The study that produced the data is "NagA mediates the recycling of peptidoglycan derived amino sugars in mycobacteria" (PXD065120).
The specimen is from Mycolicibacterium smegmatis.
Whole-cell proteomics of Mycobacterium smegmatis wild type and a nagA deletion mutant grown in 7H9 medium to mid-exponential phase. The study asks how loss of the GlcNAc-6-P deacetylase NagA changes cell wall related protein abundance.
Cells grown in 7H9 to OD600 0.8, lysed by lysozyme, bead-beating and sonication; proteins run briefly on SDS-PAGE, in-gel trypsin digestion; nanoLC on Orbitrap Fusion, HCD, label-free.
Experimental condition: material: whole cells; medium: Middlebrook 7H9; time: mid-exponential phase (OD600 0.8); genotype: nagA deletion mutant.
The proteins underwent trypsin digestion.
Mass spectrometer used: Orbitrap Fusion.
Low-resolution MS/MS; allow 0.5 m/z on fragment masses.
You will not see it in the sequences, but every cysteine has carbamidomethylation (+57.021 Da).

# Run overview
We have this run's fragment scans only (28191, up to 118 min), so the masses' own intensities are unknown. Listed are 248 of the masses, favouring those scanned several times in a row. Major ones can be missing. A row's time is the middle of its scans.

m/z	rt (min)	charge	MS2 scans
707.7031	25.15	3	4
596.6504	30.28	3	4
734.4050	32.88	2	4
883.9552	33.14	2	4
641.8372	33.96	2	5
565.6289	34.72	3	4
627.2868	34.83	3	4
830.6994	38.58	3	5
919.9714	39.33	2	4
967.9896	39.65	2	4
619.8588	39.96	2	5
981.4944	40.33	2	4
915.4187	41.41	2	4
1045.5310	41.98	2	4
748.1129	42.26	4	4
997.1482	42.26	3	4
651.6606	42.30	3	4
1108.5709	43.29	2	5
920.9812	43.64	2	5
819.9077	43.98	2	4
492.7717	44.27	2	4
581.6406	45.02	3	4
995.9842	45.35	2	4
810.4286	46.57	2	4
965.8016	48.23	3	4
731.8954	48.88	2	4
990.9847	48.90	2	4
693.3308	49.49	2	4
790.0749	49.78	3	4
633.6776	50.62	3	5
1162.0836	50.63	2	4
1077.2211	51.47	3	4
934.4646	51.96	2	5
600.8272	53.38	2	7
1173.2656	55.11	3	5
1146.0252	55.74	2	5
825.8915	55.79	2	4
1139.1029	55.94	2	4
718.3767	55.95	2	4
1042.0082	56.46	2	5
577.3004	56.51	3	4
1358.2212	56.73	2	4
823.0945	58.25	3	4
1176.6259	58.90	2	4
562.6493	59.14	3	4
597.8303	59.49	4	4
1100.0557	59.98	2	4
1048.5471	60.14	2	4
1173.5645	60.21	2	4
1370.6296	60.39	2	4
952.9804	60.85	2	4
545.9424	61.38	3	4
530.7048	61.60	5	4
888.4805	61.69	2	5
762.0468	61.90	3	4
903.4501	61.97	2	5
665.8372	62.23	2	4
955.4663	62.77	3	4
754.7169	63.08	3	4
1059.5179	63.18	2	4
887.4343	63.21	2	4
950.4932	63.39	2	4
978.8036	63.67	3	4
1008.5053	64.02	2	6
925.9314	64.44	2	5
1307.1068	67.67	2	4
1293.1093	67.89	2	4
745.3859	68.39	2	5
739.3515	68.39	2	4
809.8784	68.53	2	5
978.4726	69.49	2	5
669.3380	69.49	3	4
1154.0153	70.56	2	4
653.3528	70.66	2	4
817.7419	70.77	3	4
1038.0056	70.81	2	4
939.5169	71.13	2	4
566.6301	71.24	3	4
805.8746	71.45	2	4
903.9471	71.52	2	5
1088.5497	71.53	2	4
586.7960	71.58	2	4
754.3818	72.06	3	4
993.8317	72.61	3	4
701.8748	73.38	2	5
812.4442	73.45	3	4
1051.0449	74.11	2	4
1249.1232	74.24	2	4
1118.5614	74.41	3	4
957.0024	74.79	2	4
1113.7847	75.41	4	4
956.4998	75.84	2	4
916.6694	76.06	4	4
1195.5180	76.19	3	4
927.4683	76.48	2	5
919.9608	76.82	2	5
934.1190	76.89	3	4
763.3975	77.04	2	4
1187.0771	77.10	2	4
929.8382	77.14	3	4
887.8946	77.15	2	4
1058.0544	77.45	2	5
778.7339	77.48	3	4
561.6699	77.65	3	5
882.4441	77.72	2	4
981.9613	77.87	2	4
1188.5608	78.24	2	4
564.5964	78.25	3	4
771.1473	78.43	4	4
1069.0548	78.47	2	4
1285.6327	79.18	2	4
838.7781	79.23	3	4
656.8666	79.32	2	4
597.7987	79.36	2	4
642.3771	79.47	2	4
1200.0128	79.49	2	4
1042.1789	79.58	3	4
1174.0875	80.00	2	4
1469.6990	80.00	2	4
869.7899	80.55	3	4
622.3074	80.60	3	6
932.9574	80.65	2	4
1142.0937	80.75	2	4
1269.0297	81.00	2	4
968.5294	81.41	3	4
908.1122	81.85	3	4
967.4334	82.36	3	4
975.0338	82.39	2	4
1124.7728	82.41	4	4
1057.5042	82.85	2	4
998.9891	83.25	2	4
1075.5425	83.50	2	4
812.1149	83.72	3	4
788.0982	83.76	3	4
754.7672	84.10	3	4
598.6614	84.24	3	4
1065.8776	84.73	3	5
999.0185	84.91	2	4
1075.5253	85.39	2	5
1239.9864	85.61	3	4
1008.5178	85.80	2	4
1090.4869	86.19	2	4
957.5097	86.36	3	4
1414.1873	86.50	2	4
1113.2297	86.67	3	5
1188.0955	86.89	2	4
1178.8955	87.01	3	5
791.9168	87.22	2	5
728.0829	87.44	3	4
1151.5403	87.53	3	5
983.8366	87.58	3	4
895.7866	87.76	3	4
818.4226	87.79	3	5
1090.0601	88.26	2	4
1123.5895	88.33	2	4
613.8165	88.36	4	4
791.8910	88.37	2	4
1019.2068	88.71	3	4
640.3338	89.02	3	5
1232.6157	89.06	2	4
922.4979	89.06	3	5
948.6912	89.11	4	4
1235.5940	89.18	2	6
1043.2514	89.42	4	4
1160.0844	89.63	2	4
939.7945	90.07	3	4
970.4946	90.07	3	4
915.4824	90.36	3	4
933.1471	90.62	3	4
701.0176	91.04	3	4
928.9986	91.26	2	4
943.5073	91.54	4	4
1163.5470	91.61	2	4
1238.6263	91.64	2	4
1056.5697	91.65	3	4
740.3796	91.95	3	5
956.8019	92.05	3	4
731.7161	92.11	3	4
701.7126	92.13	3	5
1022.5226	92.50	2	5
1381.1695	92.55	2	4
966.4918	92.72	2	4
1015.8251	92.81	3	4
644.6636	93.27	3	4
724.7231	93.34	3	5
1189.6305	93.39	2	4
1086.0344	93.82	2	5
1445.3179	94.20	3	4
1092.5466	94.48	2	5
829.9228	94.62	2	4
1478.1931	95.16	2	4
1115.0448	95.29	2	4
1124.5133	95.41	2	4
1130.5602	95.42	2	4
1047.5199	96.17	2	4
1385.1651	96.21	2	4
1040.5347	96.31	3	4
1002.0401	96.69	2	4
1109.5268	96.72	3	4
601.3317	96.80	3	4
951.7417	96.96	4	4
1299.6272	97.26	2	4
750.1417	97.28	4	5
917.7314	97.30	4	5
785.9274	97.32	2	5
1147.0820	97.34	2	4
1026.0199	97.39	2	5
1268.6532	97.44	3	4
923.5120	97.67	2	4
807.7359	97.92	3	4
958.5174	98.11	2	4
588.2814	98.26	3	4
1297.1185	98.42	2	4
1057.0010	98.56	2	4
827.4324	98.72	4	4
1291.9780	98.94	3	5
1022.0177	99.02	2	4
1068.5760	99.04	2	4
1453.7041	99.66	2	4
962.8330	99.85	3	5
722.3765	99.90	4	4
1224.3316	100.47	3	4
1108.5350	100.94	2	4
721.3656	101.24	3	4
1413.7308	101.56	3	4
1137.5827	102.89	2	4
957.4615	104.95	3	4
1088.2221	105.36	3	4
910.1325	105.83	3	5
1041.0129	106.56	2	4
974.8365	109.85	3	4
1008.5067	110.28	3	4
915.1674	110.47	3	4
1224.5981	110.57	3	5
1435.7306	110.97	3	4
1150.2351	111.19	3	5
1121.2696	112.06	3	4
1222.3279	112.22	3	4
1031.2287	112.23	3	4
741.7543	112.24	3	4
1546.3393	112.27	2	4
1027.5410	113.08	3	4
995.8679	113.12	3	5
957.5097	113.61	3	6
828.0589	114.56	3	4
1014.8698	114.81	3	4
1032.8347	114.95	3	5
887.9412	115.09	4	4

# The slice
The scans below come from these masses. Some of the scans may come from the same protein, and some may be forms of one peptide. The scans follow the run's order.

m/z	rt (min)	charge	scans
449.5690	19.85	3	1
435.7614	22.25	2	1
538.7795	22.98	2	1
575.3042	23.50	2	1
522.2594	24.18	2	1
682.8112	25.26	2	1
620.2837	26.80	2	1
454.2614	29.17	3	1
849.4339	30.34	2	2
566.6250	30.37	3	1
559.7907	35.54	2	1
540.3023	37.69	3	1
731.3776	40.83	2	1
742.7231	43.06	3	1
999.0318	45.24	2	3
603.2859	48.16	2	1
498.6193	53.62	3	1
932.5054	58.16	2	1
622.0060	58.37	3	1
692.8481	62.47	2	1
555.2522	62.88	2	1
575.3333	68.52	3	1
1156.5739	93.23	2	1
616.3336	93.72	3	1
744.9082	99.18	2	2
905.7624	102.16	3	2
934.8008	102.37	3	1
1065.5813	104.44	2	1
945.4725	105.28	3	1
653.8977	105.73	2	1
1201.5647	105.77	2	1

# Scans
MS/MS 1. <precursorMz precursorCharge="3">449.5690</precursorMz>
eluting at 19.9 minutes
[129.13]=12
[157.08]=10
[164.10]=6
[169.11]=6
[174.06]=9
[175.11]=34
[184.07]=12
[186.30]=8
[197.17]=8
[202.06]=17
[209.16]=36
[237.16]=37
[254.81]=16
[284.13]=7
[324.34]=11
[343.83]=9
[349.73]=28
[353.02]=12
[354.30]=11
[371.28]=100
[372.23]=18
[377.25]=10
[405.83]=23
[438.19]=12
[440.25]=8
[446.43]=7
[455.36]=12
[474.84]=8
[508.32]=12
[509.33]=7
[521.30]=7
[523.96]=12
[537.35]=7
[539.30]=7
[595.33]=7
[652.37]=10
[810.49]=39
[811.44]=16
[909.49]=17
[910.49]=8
Peptide call: NSVHVGTGSHPVR
Conf.: 99%
Alternative assignments: none in contention
Annotated peaks:
m/z 175.11: y1
m/z 371.28: y3
m/z 186.30: y3^2
m/z 508.32: y4
m/z 254.81: y4^2
m/z 595.33: y5
m/z 652.37: y6
m/z 810.49: y8
m/z 405.83: y8^2
m/z 909.49: y9
m/z 455.36: y9^2
m/z 523.96: y10^2
m/z 349.73: y10^3
m/z 202.06: b2
m/z 438.19: b4
m/z 157.08: y1-18
m/z 354.30: y3-17
m/z 446.43: y9-18^2
m/z 184.07: b2-18
m/z 284.13: b3-17
m/z 174.06: a2
m/z 372.23: y3 isotope
m/z 811.44: y8 isotope
m/z 910.49: y9 isotope

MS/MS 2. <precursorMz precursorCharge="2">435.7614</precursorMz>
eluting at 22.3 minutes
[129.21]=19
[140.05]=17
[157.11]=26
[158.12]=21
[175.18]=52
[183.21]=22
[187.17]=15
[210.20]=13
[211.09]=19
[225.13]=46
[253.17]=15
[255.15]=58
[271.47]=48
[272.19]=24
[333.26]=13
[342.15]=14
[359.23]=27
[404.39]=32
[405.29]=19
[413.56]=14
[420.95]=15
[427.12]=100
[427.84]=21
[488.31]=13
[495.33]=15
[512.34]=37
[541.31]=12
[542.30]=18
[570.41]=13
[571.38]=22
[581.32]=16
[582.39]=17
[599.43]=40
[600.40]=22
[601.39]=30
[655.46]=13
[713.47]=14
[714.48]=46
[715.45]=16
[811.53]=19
Peptide call: RLIESPR
Conf.: 99%
Alternative assignments: none in contention
Annotated peaks:
m/z 175.18: y1
m/z 272.19: y2
m/z 359.23: y3
m/z 488.31: y4
m/z 601.39: y5
m/z 714.48: y6
m/z 512.34: b4
m/z 599.43: b5
m/z 157.11: y1-18
m/z 255.15: y2-17
m/z 253.17: b2-17
m/z 495.33: b4-17
m/z 581.32: b5-18
m/z 582.39: b5-17
m/z 129.21: a1
m/z 571.38: a5
m/z 427.12: parent-18^2
m/z 715.45: y6 isotope

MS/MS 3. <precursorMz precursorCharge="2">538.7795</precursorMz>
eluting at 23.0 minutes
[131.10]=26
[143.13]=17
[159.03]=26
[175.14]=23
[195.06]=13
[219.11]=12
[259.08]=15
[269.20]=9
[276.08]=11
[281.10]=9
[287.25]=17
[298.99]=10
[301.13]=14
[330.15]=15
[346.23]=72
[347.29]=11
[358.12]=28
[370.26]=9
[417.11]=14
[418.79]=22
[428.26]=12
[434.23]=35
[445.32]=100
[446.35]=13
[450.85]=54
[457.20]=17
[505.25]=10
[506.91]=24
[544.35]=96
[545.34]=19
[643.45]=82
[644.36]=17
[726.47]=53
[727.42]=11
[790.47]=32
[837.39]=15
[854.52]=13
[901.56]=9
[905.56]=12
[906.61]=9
Peptide call: SAQM(ox)VVVGNR
Conf.: 99%
Alternative assignments: none in contention
Annotated peaks:
m/z 175.14: y1
m/z 346.23: y3
m/z 445.32: y4
m/z 544.35: y5
m/z 643.45: y6
m/z 790.47: y7
m/z 159.03: b2
m/z 287.25: b3
m/z 434.23: b4
m/z 428.26: y4-17
m/z 269.20: b3-18
m/z 417.11: b4-17
m/z 131.10: a2
m/z 505.25: a5
m/z 446.35: y4 isotope
m/z 545.34: y5 isotope
m/z 644.36: y6 isotope

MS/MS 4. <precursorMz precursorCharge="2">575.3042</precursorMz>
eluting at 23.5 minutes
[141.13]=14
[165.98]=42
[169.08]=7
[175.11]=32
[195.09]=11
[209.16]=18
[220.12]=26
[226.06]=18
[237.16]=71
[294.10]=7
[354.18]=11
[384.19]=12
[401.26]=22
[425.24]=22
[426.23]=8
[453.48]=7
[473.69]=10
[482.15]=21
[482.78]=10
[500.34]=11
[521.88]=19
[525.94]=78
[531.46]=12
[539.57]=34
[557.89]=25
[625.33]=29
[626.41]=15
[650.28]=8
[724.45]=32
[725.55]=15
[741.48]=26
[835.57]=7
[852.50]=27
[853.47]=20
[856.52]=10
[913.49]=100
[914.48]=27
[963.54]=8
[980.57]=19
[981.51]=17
Peptide call: VHGDQIVPER
Conf.: 99%
Alternative assignments: none in contention
Annotated peaks:
m/z 175.11: y1
m/z 401.26: y3
m/z 500.34: y4
m/z 741.48: y6
m/z 856.52: y7
m/z 913.49: y8
m/z 525.94: y9^2
m/z 237.16: b2
m/z 294.10: b3
m/z 650.28: b6
m/z 384.19: y3-17
m/z 724.45: y6-17
m/z 220.12: b2-17
m/z 209.16: a2
m/z 725.55: y6-17 isotope
m/z 914.48: y8 isotope

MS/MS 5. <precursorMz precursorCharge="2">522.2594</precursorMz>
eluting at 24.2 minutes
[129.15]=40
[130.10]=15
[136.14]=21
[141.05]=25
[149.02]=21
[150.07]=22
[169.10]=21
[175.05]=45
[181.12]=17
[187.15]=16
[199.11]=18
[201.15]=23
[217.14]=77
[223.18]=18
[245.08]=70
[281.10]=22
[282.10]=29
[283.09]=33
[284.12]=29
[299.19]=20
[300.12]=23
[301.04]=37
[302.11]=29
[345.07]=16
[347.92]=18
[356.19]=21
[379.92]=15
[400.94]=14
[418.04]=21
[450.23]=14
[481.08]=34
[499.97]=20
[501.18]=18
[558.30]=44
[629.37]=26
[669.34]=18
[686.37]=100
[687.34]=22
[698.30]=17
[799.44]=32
Peptide call: DELGAGPQTR
Conf.: 99%
Alternative assignments: none in contention
Annotated peaks:
m/z 175.05: y1
m/z 558.30: y5
m/z 629.37: y6
m/z 686.37: y7
m/z 799.44: y8
m/z 245.08: b2
m/z 669.34: y7-17
m/z 217.14: a2
m/z 687.34: y7 isotope

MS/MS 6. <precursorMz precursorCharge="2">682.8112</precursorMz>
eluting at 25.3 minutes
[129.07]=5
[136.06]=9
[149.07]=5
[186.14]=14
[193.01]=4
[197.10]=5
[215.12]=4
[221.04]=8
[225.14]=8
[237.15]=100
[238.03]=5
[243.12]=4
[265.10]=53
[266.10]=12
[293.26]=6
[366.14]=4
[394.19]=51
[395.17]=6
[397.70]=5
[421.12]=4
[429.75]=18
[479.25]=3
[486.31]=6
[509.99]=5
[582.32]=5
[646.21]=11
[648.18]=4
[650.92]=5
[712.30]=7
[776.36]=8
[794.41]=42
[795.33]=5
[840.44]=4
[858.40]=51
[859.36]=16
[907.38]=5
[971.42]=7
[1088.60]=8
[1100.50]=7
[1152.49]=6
Peptide call: TYEIPDSM(ox)QHK
Conf.: 90%
Alternative assignments: none in contention
Annotated peaks:
m/z 646.21: y5
m/z 858.40: y7
m/z 429.75: y7^2
m/z 971.42: y8
m/z 486.31: y8^2
m/z 1100.50: y9
m/z 265.10: b2
m/z 394.19: b3
m/z 129.07: y1-18
m/z 840.44: y7-18
m/z 237.15: a2
m/z 366.14: a3
m/z 479.25: a4
m/z 136.06: Y immonium
m/z 859.36: y7 isotope

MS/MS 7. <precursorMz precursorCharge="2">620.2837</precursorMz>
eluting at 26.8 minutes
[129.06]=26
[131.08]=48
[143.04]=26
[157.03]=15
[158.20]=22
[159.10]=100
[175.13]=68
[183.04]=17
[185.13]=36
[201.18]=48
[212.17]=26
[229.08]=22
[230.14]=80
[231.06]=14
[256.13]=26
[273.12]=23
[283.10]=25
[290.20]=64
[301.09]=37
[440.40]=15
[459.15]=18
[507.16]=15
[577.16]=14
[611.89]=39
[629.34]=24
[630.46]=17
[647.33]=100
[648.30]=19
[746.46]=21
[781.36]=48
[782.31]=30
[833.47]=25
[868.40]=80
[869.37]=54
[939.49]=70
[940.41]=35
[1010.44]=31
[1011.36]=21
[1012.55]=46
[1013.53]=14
Peptide call: SAAAASGFTADDR
Conf.: 99%
Alternative assignments: none in contention
Annotated peaks:
m/z 175.13: y1
m/z 290.20: y2
m/z 781.36: y7
m/z 868.40: y8
m/z 939.49: y9
m/z 1010.44: y10
m/z 159.10: b2
m/z 230.14: b3
m/z 301.09: b4
m/z 459.15: b6
m/z 157.03: y1-18
m/z 158.20: y1-17
m/z 212.17: b3-18
m/z 283.10: b4-18
m/z 746.46: b9-18
m/z 131.08: a2
m/z 273.12: y2-17 or a4
m/z 577.16: y5 or y12^2
m/z 782.31: y7 isotope
m/z 869.37: y8 isotope
m/z 940.41: y9 isotope
m/z 1011.36: y10 isotope

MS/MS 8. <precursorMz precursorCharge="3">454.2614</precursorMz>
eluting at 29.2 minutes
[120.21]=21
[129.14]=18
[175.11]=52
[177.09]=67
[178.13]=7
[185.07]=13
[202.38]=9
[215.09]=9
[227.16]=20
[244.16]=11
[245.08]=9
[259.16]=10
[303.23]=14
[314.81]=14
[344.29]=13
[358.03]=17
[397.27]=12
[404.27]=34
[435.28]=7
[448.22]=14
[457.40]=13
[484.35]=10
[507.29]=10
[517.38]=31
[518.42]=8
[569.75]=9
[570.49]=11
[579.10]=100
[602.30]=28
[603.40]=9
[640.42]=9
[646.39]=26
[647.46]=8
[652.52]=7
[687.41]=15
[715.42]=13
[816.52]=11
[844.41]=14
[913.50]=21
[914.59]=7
Peptide call: GFSRPGIELTKR
Conf.: 99%
Alternative assignments: none in contention
Annotated peaks:
m/z 175.11: y1
m/z 303.23: y2
m/z 404.27: y3
m/z 517.38: y4
m/z 259.16: y4^2
m/z 646.39: y5
m/z 816.52: y7
m/z 913.50: y8
m/z 457.40: y8^2
m/z 579.10: y10^2
m/z 652.52: y11^2
m/z 435.28: y11^3
m/z 448.22: b4
m/z 602.30: b6
m/z 715.42: b7
m/z 844.41: b8
m/z 177.09: a2
m/z 120.21: F immonium
m/z 518.42: y4 isotope
m/z 603.40: b6 isotope
m/z 647.46: y5 isotope
m/z 914.59: y8 isotope

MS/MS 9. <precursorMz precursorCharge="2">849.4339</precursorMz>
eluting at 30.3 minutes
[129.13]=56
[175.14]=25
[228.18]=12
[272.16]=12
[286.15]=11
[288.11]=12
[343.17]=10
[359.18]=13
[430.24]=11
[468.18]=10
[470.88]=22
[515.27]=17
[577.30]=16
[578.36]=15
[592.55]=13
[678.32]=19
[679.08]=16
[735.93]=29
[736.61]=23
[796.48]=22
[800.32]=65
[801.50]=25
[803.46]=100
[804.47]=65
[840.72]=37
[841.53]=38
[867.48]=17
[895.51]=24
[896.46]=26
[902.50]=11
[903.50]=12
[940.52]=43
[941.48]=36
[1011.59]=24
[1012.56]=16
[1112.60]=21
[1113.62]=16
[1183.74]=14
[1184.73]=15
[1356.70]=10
Peptide call: VKDGDATAHPEFAIAR
Conf.: 99%
Alternative assignments: none in contention
Annotated peaks:
m/z 175.14: y1
m/z 359.18: y3
m/z 430.24: y4
m/z 577.30: y5
m/z 803.46: y7
m/z 940.52: y8
m/z 470.88: y8^2
m/z 1011.59: y9
m/z 1112.60: y10
m/z 1183.74: y11
m/z 592.55: y11^2
m/z 678.32: y13^2
m/z 735.93: y14^2
m/z 800.32: y15^2
m/z 228.18: b2
m/z 343.17: b3
m/z 515.27: b5
m/z 895.51: b9
m/z 867.48: a9
m/z 840.72: parent-18^2
m/z 804.47: y7 isotope
m/z 1012.56: y9 isotope
m/z 1113.62: y10 isotope

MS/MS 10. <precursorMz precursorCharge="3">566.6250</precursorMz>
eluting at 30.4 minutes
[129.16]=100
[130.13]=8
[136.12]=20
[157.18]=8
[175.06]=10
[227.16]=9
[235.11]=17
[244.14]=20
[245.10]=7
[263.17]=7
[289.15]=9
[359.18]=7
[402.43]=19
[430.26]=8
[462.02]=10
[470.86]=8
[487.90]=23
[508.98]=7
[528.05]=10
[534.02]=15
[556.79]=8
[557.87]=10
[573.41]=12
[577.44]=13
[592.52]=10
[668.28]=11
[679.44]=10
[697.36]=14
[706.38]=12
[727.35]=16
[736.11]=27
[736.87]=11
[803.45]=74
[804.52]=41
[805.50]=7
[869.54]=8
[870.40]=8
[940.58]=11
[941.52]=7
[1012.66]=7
The same neutral mass as scan 9, at another charge and at about the same time. Shared peaks include that scan's y3, y4, y5, y7, y8, y8^2, y11^2 and y14^2.
Peptide call: VKDGDATAHPEFAIAR
Conf.: 99%
Alternative assignments: none in contention
Annotated peaks:
m/z 175.06: y1
m/z 359.18: y3
m/z 430.26: y4
m/z 577.44: y5
m/z 289.15: y5^2
m/z 706.38: y6
m/z 803.45: y7
m/z 402.43: y7^2
m/z 940.58: y8
m/z 470.86: y8^2
m/z 556.79: y10^2
m/z 592.52: y11^2
m/z 736.11: y14^2
m/z 157.18: y1-18
m/z 487.90: b10-18^2
m/z 804.52: y7 isotope
m/z 941.52: y8 isotope

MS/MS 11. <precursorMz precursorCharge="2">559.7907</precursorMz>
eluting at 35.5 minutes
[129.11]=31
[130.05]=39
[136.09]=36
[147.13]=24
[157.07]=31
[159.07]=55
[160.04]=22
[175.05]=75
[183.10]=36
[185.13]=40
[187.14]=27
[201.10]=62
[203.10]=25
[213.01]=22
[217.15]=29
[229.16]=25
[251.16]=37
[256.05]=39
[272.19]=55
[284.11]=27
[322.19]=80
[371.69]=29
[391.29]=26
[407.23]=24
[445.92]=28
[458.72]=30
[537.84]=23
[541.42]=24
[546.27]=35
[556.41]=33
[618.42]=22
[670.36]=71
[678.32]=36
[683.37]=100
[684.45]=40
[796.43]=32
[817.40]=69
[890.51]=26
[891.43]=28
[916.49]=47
Peptide call: TTVFNHFPR
Conf.: 99%
Alternative assignments: none in contention
Annotated peaks:
m/z 272.19: y2
m/z 556.41: y4
m/z 670.36: y5
m/z 817.40: y6
m/z 916.49: y7
m/z 458.72: y7^2
m/z 203.10: b2
m/z 157.07: y1-18
m/z 185.13: b2-18
m/z 284.11: b3-18
m/z 683.37: b6-17
m/z 175.05: y1 or a2
m/z 684.45: b6-17 isotope

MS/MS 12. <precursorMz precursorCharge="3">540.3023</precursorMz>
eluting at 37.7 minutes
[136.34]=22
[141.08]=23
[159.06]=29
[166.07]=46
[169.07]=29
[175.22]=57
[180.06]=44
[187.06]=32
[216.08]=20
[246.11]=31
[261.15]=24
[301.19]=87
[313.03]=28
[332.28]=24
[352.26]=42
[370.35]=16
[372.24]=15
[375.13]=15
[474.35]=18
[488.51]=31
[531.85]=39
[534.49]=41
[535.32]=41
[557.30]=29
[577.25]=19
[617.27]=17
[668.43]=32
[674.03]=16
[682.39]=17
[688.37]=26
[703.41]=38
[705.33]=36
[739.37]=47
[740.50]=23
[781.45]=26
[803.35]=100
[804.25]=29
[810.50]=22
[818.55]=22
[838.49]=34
Peptide call: VRWDLPAHVVDRR
Conf.: 99%
Alternative assignments: none in contention
Annotated peaks:
m/z 175.22: y1
m/z 781.45: y6
m/z 531.85: y9^2
m/z 682.39: y11^2
m/z 557.30: b4
m/z 838.49: b7
m/z 488.51: b8^2
m/z 534.49: parent-18^3
m/z 159.06: W immonium

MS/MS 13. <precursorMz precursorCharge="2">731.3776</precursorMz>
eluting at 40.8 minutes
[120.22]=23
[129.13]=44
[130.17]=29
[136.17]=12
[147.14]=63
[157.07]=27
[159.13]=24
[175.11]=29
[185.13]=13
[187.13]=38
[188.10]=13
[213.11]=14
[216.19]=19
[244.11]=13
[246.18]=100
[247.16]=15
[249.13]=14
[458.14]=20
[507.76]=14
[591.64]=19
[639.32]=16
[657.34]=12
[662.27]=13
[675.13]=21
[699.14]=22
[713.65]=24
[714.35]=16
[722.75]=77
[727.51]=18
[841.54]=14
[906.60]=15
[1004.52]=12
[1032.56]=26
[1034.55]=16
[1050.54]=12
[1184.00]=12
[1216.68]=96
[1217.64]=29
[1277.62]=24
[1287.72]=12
Peptide call: LAGWQERYPDVK
Conf.: 99%
Alternative assignments: none in contention
Annotated peaks:
m/z 147.14: y1
m/z 246.18: y2
m/z 458.14: y4
m/z 906.60: y7
m/z 1034.55: y8
m/z 1277.62: y10
m/z 639.32: y10^2
m/z 675.13: y11^2
m/z 185.13: b2
m/z 841.54: b7
m/z 1004.52: b8
m/z 1216.68: b10
m/z 129.13: y1-18
m/z 157.07: a2
m/z 657.34: a6
m/z 722.75: parent-18^2
m/z 136.17: Y immonium
m/z 159.13: W immonium
m/z 1217.64: b10 isotope

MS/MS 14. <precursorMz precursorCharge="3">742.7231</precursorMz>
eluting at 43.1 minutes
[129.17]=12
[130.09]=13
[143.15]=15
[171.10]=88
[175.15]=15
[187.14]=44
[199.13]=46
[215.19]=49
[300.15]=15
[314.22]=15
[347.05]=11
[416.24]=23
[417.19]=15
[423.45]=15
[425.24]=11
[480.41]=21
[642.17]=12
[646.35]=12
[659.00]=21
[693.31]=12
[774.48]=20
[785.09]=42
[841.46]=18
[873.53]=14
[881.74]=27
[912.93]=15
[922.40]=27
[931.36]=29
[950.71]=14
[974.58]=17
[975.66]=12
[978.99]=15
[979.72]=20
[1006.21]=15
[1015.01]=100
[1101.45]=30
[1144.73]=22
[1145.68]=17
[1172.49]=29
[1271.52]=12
Peptide call: VVADCLGETHGLTVQTEIRK
Conf.: 99%
Alternative assignments: none in contention
Annotated peaks:
m/z 416.24: y3
m/z 646.35: y5
m/z 774.48: y6
m/z 873.53: y7
m/z 974.58: y8
m/z 1144.73: y10
m/z 785.09: y14^2
m/z 978.99: y17^2
m/z 199.13: b2
m/z 129.17: y1-18
m/z 130.09: y1-17
m/z 171.10: a2
m/z 841.46: b16^2 or y15^2
m/z 975.66: y8 isotope
m/z 1145.68: y10 isotope

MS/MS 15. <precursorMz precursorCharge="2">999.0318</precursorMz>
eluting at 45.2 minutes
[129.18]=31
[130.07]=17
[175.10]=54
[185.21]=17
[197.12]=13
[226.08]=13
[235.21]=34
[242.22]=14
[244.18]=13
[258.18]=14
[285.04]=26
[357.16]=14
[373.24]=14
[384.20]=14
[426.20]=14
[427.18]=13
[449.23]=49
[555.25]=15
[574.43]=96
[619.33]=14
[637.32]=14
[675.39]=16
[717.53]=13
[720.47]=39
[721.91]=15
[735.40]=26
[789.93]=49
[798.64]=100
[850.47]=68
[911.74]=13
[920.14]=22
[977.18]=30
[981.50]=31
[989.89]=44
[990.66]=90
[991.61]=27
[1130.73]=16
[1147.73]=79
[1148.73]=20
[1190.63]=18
Peptide call: SAGSVPHVDGLTRPTYALR
Conf.: 90%
Alternative assignments: none in contention
Annotated peaks:
m/z 175.10: y1
m/z 720.47: y6
m/z 1147.73: y10
m/z 574.43: y10^2
m/z 798.64: y14^2
m/z 920.14: y17^2
m/z 735.40: b8
m/z 850.47: b9
m/z 1130.73: y10-17
m/z 285.04: b4-18
m/z 384.20: b5-18
m/z 619.33: b7-17
m/z 717.53: b8-18
m/z 989.89: parent-18^2
m/z 1148.73: y10 isotope

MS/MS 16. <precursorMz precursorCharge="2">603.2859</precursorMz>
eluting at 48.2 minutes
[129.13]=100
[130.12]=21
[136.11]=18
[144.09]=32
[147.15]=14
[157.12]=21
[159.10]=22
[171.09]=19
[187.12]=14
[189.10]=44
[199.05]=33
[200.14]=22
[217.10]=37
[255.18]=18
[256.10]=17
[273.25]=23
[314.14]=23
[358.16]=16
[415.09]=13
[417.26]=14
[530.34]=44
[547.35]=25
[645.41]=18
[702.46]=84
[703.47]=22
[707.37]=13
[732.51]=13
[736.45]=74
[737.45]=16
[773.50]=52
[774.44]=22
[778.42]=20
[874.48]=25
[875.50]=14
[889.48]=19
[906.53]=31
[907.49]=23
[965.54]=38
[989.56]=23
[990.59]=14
Peptide call: DTDTAGDLLER
Conf.: 99%
Alternative assignments: none in contention
Annotated peaks:
m/z 417.26: y3
m/z 530.34: y4
m/z 645.41: y5
m/z 702.46: y6
m/z 773.50: y7
m/z 874.48: y8
m/z 989.56: y9
m/z 217.10: b2
m/z 157.12: y1-18
m/z 199.05: b2-18
m/z 314.14: b3-18
m/z 415.09: b4-18
m/z 189.10: a2
m/z 703.47: y6 isotope
m/z 774.44: y7 isotope
m/z 875.50: y8 isotope
m/z 990.59: y9 isotope

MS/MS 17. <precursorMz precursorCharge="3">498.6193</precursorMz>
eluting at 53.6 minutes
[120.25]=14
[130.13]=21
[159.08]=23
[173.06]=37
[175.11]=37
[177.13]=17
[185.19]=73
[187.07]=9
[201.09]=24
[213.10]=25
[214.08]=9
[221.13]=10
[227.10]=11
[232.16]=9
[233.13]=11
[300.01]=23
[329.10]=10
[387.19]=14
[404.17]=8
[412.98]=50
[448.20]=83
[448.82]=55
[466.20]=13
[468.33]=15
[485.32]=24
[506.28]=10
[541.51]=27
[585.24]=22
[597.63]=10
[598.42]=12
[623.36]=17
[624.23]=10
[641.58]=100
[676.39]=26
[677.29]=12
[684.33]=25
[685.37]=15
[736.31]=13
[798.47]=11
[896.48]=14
Peptide call: VISLADAPEIPGRR
Conf.: 99%
Alternative assignments: none in contention
Annotated peaks:
m/z 175.11: y1
m/z 485.32: y4
m/z 598.42: y5
m/z 412.98: y7^2
m/z 448.20: y8^2
m/z 541.51: y10^2
m/z 641.58: y12^2
m/z 213.10: b2
m/z 896.48: b9
m/z 185.19: a2

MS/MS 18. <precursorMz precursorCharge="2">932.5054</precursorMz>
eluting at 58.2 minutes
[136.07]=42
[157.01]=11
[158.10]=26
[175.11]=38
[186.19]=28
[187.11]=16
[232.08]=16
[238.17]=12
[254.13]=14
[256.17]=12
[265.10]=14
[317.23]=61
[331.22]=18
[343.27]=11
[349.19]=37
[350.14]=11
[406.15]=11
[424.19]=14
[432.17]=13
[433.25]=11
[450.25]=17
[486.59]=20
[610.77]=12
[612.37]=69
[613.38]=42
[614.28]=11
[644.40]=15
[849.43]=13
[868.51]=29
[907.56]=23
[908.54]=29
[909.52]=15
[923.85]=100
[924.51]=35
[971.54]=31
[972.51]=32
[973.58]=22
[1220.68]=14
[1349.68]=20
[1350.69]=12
Peptide call: RPGPALAGQSVGEVLDAAR
Conf.: 90%
Alternative assignments: none in contention
Annotated peaks:
m/z 175.11: y1
m/z 317.23: y3
m/z 432.17: y4
m/z 644.40: y6
m/z 254.13: b2
m/z 1220.68: b13
m/z 157.01: y1-18
m/z 158.10: y1-17
m/z 907.56: a10
m/z 923.85: parent-18^2

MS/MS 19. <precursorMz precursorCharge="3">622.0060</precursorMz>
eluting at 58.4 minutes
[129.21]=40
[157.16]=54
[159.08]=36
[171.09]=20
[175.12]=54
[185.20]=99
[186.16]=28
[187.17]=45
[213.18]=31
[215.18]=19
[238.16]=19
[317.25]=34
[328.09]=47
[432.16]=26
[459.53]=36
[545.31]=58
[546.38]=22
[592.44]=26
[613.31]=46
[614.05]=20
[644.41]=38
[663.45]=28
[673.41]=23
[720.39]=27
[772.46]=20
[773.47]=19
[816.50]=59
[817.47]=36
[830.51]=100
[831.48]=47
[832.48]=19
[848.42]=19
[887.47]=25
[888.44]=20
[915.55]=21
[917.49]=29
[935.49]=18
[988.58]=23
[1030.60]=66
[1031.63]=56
Same neutral mass as scan 18, at another charge and at about the same time. The peaks in common include scan 18's y1, y3, y4 and y6.
Peptide call: RPGPALAGQSVGEVLDAAR
Conf.: 99%
Alternative assignments: none in contention
Annotated peaks:
m/z 175.12: y1
m/z 317.25: y3
m/z 432.16: y4
m/z 545.31: y5
m/z 644.41: y6
m/z 773.47: y7
m/z 830.51: y8
m/z 663.45: b7
m/z 848.42: b9
m/z 935.49: b10
m/z 157.16: y1-18
m/z 917.49: b10-18
m/z 459.53: b10-18^2
m/z 129.21: a1
m/z 592.44: b6 or y12-18^2
m/z 831.48: y8 isotope

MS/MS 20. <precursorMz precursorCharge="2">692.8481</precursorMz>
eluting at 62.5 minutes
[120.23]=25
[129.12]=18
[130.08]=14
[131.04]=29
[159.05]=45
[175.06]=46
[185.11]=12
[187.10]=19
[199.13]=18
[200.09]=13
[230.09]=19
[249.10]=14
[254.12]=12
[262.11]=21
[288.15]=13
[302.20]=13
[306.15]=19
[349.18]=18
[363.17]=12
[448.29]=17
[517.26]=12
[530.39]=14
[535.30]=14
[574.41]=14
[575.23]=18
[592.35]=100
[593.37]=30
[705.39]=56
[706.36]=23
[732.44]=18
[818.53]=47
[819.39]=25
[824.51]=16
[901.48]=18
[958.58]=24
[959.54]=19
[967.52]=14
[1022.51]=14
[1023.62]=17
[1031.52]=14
Peptide call: GGFTGM(ox)LLGSVSSR
Conf.: 99%
Alternative assignments: none in contention
Annotated peaks:
m/z 175.06: y1
m/z 349.18: y3
m/z 448.29: y4
m/z 535.30: y5
m/z 592.35: y6
m/z 705.39: y7
m/z 818.53: y8
m/z 1022.51: y10
m/z 363.17: b4
m/z 517.26: y5-18
m/z 575.23: y6-17
m/z 262.11: y2 or b3
m/z 120.23: F immonium
m/z 593.37: y6 isotope
m/z 706.36: y7 isotope
m/z 819.39: y8 isotope

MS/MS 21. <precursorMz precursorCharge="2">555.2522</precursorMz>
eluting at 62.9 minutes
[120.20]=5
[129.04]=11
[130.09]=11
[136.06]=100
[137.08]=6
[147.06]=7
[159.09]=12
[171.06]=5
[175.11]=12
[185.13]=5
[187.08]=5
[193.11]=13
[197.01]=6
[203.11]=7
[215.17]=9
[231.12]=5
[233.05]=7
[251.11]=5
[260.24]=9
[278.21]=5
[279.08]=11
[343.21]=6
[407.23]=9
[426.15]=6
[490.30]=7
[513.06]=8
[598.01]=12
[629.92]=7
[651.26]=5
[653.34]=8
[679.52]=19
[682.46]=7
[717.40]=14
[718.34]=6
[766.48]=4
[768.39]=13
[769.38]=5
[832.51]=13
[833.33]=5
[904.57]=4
Peptide call: GGYDYFM(ox)LK
Conf.: 99%
Alternative assignments: none in contention
Annotated peaks:
m/z 147.06: y1
m/z 260.24: y2
m/z 407.23: y3
m/z 717.40: y5
m/z 832.51: y6
m/z 278.21: b3
m/z 129.04: y1-18
m/z 130.09: y1-17
m/z 120.20: F immonium
m/z 136.06: Y immonium
m/z 718.34: y5 isotope

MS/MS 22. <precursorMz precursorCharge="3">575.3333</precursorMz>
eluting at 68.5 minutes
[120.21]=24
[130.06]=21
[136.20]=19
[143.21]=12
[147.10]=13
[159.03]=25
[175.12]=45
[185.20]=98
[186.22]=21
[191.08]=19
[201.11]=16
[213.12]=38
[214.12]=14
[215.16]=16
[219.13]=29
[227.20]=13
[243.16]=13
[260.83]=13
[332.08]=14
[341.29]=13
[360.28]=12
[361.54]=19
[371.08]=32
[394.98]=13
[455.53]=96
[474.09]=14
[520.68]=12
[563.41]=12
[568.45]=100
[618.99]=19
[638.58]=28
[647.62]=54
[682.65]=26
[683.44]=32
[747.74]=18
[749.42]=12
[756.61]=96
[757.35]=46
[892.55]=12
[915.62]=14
Peptide call: LVFAGTPEPALPSLRR
Conf.: 99%
Alternative assignments: none in contention
Annotated peaks:
m/z 175.12: y1
m/z 455.53: y8^2
m/z 568.45: y10^2
m/z 618.99: y11^2
m/z 647.62: y12^2
m/z 756.61: y14^2
m/z 213.12: b2
m/z 360.28: b3
m/z 892.55: y8-17
m/z 638.58: y12-18^2
m/z 185.20: a2
m/z 120.21: F immonium

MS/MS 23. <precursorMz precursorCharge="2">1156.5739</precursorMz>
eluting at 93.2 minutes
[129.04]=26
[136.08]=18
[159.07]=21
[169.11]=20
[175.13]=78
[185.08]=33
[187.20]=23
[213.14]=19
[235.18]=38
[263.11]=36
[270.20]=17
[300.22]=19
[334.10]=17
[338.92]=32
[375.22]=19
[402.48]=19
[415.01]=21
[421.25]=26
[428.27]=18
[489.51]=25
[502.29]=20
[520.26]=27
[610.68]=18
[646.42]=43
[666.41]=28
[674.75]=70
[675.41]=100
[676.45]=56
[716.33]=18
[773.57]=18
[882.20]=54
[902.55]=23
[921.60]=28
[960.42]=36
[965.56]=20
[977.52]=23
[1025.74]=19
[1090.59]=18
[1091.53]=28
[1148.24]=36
Peptide call: YVASESVLDELEGEDRVVFR
Conf.: 99%
Alternative assignments: none in contention
Annotated peaks:
m/z 175.13: y1
m/z 520.26: y4
m/z 676.45: y5
m/z 977.52: y8
m/z 610.68: y10^2
m/z 674.75: y11^2
m/z 882.20: y15^2
m/z 1025.74: y18^2
m/z 263.11: b2
m/z 334.10: b3
m/z 502.29: y4-18
m/z 902.55: y7-18
m/z 235.18: a2
m/z 421.25: b4 or y3

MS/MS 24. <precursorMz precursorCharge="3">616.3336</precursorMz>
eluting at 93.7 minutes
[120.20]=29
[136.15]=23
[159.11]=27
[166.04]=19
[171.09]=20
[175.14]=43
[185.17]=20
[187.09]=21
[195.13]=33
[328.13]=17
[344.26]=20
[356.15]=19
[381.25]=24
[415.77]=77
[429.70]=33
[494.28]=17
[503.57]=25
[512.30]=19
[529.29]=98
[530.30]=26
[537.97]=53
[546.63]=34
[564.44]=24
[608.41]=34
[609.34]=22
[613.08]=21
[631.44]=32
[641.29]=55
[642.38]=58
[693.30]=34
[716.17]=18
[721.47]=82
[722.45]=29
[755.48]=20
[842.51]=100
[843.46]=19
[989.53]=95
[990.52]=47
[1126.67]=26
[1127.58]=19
Peptide call: HGWINLHFSLLPAWR
Conf.: 99%
Alternative assignments: none in contention
Annotated peaks:
m/z 175.14: y1
m/z 529.29: y4
m/z 642.38: y5
m/z 755.48: y6
m/z 842.51: y7
m/z 989.53: y8
m/z 1126.67: y9
m/z 195.13: b2
m/z 381.25: b3
m/z 494.28: b4
m/z 608.41: b5
m/z 721.47: b6
m/z 429.70: b7^2
m/z 503.57: b8^2
m/z 546.63: b9^2
m/z 344.26: y2-17
m/z 512.30: y4-17
m/z 537.97: b9-18^2
m/z 120.20: F immonium
m/z 159.11: W immonium
m/z 530.30: y4 isotope
m/z 722.45: b6 isotope
m/z 843.46: y7 isotope
m/z 990.52: y8 isotope
m/z 1127.58: y9 isotope

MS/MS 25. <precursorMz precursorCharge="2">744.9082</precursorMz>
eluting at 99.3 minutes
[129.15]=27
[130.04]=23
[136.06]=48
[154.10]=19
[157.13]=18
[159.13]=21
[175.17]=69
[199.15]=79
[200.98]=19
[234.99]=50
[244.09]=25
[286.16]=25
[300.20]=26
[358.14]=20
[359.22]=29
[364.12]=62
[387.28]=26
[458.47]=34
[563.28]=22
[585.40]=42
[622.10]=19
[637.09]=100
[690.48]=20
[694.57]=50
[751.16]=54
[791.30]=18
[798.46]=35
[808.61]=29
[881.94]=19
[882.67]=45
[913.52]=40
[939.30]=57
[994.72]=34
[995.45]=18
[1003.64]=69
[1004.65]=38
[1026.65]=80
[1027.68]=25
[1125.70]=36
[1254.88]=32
Peptide call: SM(ox)EVLDNVILALR
Conf.: 99%
Alternative assignments: none in contention
Annotated peaks:
m/z 175.17: y1
m/z 359.22: y3
m/z 585.40: y5
m/z 798.46: y7
m/z 913.52: y8
m/z 1026.65: y9
m/z 1125.70: y10
m/z 563.28: y10^2
m/z 1254.88: y11
m/z 234.99: b2
m/z 364.12: b3
m/z 157.13: y1-18
m/z 1027.68: y9 isotope

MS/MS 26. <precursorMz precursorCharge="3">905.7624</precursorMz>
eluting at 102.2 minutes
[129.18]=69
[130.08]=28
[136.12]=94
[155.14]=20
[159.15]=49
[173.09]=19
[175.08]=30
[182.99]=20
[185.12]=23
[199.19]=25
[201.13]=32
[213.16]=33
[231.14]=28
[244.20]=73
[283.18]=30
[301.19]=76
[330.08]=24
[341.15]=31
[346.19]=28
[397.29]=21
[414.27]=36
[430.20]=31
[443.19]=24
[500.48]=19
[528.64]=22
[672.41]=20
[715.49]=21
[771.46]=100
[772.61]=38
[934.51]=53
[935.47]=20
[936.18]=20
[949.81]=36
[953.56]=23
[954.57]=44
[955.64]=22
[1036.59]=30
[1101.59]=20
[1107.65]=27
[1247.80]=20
Peptide call: AGDWKPLADFYTEDATYGWNIGPK
Conf.: 90%
Alternative assignments: none in contention
Annotated peaks:
m/z 244.20: y2
m/z 301.19: y3
m/z 414.27: y4
m/z 771.46: y7
m/z 934.51: y8
m/z 430.20: b4
m/z 954.57: b9
m/z 1101.59: b10
m/z 283.18: y3-18
m/z 397.29: y4-17
m/z 129.18: b2 or y1-18
m/z 136.12: Y immonium
m/z 159.15: W immonium
m/z 772.61: y7 isotope
m/z 935.47: y8 isotope
m/z 955.64: b9 isotope

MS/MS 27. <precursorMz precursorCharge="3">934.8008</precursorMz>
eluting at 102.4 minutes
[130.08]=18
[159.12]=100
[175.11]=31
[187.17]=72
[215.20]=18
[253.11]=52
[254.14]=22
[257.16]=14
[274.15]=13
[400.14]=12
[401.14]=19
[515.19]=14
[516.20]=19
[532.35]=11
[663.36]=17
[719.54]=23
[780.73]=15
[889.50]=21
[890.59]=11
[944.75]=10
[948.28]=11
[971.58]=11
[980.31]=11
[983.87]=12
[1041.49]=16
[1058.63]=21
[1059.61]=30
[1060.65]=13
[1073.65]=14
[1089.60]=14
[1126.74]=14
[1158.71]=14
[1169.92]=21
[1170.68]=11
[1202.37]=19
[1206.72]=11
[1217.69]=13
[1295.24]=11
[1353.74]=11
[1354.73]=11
Peptide call: TLWSGLDAASLEGHM(ox)QAEGLGQLFVR
Conf.: 90%
Alternative assignments: none in contention
Annotated peaks:
m/z 175.11: y1
m/z 274.15: y2
m/z 719.54: y6
m/z 889.50: y8
m/z 1089.60: y10
m/z 1217.69: y11
m/z 944.75: y17^2
m/z 980.31: y18^2
m/z 215.20: b2
m/z 401.14: b3
m/z 257.16: y2-17
m/z 187.17: a2
m/z 159.12: W immonium
m/z 890.59: y8 isotope

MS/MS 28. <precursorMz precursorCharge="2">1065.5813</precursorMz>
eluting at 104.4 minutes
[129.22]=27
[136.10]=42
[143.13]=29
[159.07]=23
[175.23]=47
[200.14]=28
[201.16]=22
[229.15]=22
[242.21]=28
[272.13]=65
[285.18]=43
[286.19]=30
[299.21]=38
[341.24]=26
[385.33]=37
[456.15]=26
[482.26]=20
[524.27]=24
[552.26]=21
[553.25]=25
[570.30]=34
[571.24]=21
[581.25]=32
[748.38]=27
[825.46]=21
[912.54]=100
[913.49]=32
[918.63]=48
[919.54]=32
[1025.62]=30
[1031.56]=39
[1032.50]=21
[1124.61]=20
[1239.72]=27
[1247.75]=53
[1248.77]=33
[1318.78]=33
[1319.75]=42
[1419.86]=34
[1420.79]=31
Peptide call: AAGINNGLTASELGLSYLLPR
Conf.: 99%
Alternative assignments: none in contention
Annotated peaks:
m/z 175.23: y1
m/z 272.13: y2
m/z 385.33: y3
m/z 748.38: y6
m/z 918.63: y8
m/z 1031.56: y9
m/z 1247.75: y11
m/z 1318.78: y12
m/z 1419.86: y13
m/z 143.13: b2
m/z 200.14: b3
m/z 524.27: b6-17
m/z 570.30: a7
m/z 581.25: b7-17 or y10^2
m/z 136.10: Y immonium
m/z 919.54: y8 isotope
m/z 1032.50: y9 isotope
m/z 1248.77: y11 isotope
m/z 1420.79: y13 isotope

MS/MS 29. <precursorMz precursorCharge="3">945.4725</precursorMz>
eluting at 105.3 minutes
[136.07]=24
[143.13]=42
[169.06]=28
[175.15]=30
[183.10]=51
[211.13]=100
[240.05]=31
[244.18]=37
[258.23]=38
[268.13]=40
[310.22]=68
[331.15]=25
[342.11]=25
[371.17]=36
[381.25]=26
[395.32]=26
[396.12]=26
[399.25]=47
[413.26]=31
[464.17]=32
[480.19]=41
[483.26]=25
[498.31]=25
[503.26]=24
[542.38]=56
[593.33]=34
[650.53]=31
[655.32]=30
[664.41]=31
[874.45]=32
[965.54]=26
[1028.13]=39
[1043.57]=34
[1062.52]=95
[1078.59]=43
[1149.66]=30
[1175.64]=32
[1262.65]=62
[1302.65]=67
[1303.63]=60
Peptide call: STPLVLGIGDGEM(ox)FVGSDVAAFIEHTR
Conf.: 90%
Alternative assignments: none in contention
Annotated peaks:
m/z 175.15: y1
m/z 413.26: y3
m/z 542.38: y4
m/z 655.32: y5
m/z 1043.57: y9
m/z 1302.65: y12
m/z 399.25: b4
m/z 498.31: b5
m/z 395.32: y3-18
m/z 268.13: b3-18
m/z 381.25: b4-18
m/z 258.23: a3
m/z 1303.63: y12 isotope

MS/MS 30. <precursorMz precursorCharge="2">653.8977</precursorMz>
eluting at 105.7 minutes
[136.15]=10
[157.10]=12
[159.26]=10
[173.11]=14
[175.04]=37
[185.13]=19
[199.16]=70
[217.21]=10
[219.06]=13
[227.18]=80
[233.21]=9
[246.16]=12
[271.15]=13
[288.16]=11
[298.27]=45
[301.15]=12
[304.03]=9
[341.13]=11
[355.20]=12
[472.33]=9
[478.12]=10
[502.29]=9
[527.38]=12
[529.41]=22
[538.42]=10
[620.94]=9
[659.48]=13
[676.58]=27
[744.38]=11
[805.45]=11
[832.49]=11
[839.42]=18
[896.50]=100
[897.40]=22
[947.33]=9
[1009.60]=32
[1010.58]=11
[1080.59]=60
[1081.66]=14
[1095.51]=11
Peptide call: LLALGYFAAVLR
Conf.: 99%
Alternative assignments: none in contention
Annotated peaks:
m/z 175.04: y1
m/z 288.16: y2
m/z 529.41: y5
m/z 839.42: y7
m/z 896.50: y8
m/z 1009.60: y9
m/z 1080.59: y10
m/z 227.18: b2
m/z 298.27: b3
m/z 157.10: y1-18
m/z 271.15: y2-17
m/z 659.48: y6-17
m/z 199.16: a2
m/z 136.15: Y immonium
m/z 897.40: y8 isotope
m/z 1010.58: y9 isotope
m/z 1081.66: y10 isotope

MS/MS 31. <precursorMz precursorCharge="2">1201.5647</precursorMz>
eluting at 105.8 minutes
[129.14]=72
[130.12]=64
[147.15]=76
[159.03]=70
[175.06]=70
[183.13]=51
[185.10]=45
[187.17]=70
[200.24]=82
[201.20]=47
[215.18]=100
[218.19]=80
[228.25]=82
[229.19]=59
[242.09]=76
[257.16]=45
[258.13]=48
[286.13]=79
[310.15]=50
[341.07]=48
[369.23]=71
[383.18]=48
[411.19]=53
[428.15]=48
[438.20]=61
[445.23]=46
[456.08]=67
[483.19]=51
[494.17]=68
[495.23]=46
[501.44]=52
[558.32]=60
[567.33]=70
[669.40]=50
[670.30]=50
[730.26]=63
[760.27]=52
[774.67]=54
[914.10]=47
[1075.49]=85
Peptide call: DVALGLEM(ox)EGLENWVYEYQK
Conf.: 90%
Alternative assignments: none in contention
Annotated peaks:
m/z 147.15: y1
m/z 438.20: y3
m/z 567.33: y4
m/z 730.26: y5
m/z 215.18: b2
m/z 286.13: b3
m/z 456.08: b5
m/z 129.14: y1-18
m/z 257.16: y2-18
m/z 187.17: a2
m/z 258.13: a3
m/z 159.03: W immonium

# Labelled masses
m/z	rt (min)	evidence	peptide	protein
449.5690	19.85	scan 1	NSVHVGTGSHPVR	fmt
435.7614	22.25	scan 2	RLIESPR	fmt
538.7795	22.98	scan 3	SAQM(ox)VVVGNR	MSMEG_3950
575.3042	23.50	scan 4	VHGDQIVPER	TIGR03089 family protein (A0QTF6)
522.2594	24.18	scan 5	DELGAGPQTR	TIGR03089 family protein (A0QTF6)
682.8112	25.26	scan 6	TYEIPDSM(ox)QHK	Cupin 2 conserved barrel domain protein (I7G1T2)
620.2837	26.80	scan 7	SAAAASGFTADDR	TIGR03089 family protein (A0QTF6)
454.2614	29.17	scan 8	GFSRPGIELTKR	echA12
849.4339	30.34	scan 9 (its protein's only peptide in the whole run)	VKDGDATAHPEFAIAR	CMP/dCMP deaminase, zinc-binding protein (I7G9Z0) (rests on one peptide)
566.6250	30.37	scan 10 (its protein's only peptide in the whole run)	VKDGDATAHPEFAIAR	CMP/dCMP deaminase, zinc-binding protein (I7G9Z0) (rests on one peptide)
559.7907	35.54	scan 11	TTVFNHFPR	Transcriptional regulator, TetR family (I7G4G5)
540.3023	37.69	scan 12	VRWDLPAHVVDRR	fmt
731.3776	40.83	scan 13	LAGWQERYPDVK	MSMEG_3950
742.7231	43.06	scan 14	VVADCLGETHGLTVQTEIRK	MSMEG_3950
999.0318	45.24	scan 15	SAGSVPHVDGLTRPTYALR	echA12
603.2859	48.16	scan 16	DTDTAGDLLER	fmt
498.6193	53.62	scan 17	VISLADAPEIPGRR	Cupin 2 conserved barrel domain protein (I7G1T2)
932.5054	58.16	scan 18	RPGPALAGQSVGEVLDAAR	TIGR03089 family protein (A0QTF6)
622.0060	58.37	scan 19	RPGPALAGQSVGEVLDAAR	TIGR03089 family protein (A0QTF6)
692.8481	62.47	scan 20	GGFTGM(ox)LLGSVSSR	MSMEG_3950
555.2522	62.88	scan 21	GGYDYFM(ox)LK	glmS
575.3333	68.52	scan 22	LVFAGTPEPALPSLRR	fmt
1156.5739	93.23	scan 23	YVASESVLDELEGEDRVVFR	purQ
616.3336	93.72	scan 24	HGWINLHFSLLPAWR	fmt
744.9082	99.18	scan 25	SM(ox)EVLDNVILALR	echA12
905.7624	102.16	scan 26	AGDWKPLADFYTEDATYGWNIGPK	SnoaL-like domain-containing protein (I7GEZ8)
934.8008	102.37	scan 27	TLWSGLDAASLEGHM(ox)QAEGLGQLFVR	echA12
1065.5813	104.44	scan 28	AAGINNGLTASELGLSYLLPR	echA12
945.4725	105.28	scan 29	STPLVLGIGDGEM(ox)FVGSDVAAFIEHTR	glmS
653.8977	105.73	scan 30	LLALGYFAAVLR	Transcriptional regulator, TetR family (I7G4G5)
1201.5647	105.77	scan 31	DVALGLEM(ox)EGLENWVYEYQK	SnoaL-like domain-containing protein (I7GEZ8)

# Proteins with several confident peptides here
- Scans 1, 2, 12, 16, 22 and 24: 6 peptides of Methionyl-tRNA formyltransferase (fmt, A0QWU2). These scans cover residues 3-24, 102-116, 158-168, 212-224 and 270-282 of its 312 residues.
- Scans 3, 13, 14 and 20: 4 peptides of Universal stress protein MSMEG_3950/MSMEI_3859 (MSMEG_3950, A0QZA1). These scans cover residues 78-97, 110-119, 223-234 and 266-279 of its 294 residues.
- Scans 4, 5, 7, 18 and 19: 4 peptides of TIGR03089 family protein (MSMEG_1823, A0QTF6). These scans cover residues 53-62 and 143-184 of its 234 residues.
- Scans 6 and 17: 2 peptides of Cupin 2 conserved barrel domain protein (MSMEI_3314, I7G1T2). These scans cover residues 12-36 of its 144 residues.
- Scans 8, 15, 25, 27 and 28: 5 peptides of Enoyl-CoA hydratase (echA12, I7G1B9). These scans cover residues 74-105, 143-163 and 213-250 of its 275 residues.
- Scans 11 and 30: 2 peptides of Transcriptional regulator, TetR family (MSMEI_4044, I7G4G5). These scans cover residues 81-89 and 187-198 of its 233 residues.
- Scans 21 and 29: 2 peptides of Glutamine--fructose-6-phosphate aminotransferase [isomerizing] (glmS, O68956). These scans cover residues 187-213 and 263-271 of its 628 residues.
- Scans 26 and 31: 2 peptides of SnoaL-like domain-containing protein (MSMEI_5706, I7GEZ8). These scans cover residues 29-52 and 65-84 of its 184 residues.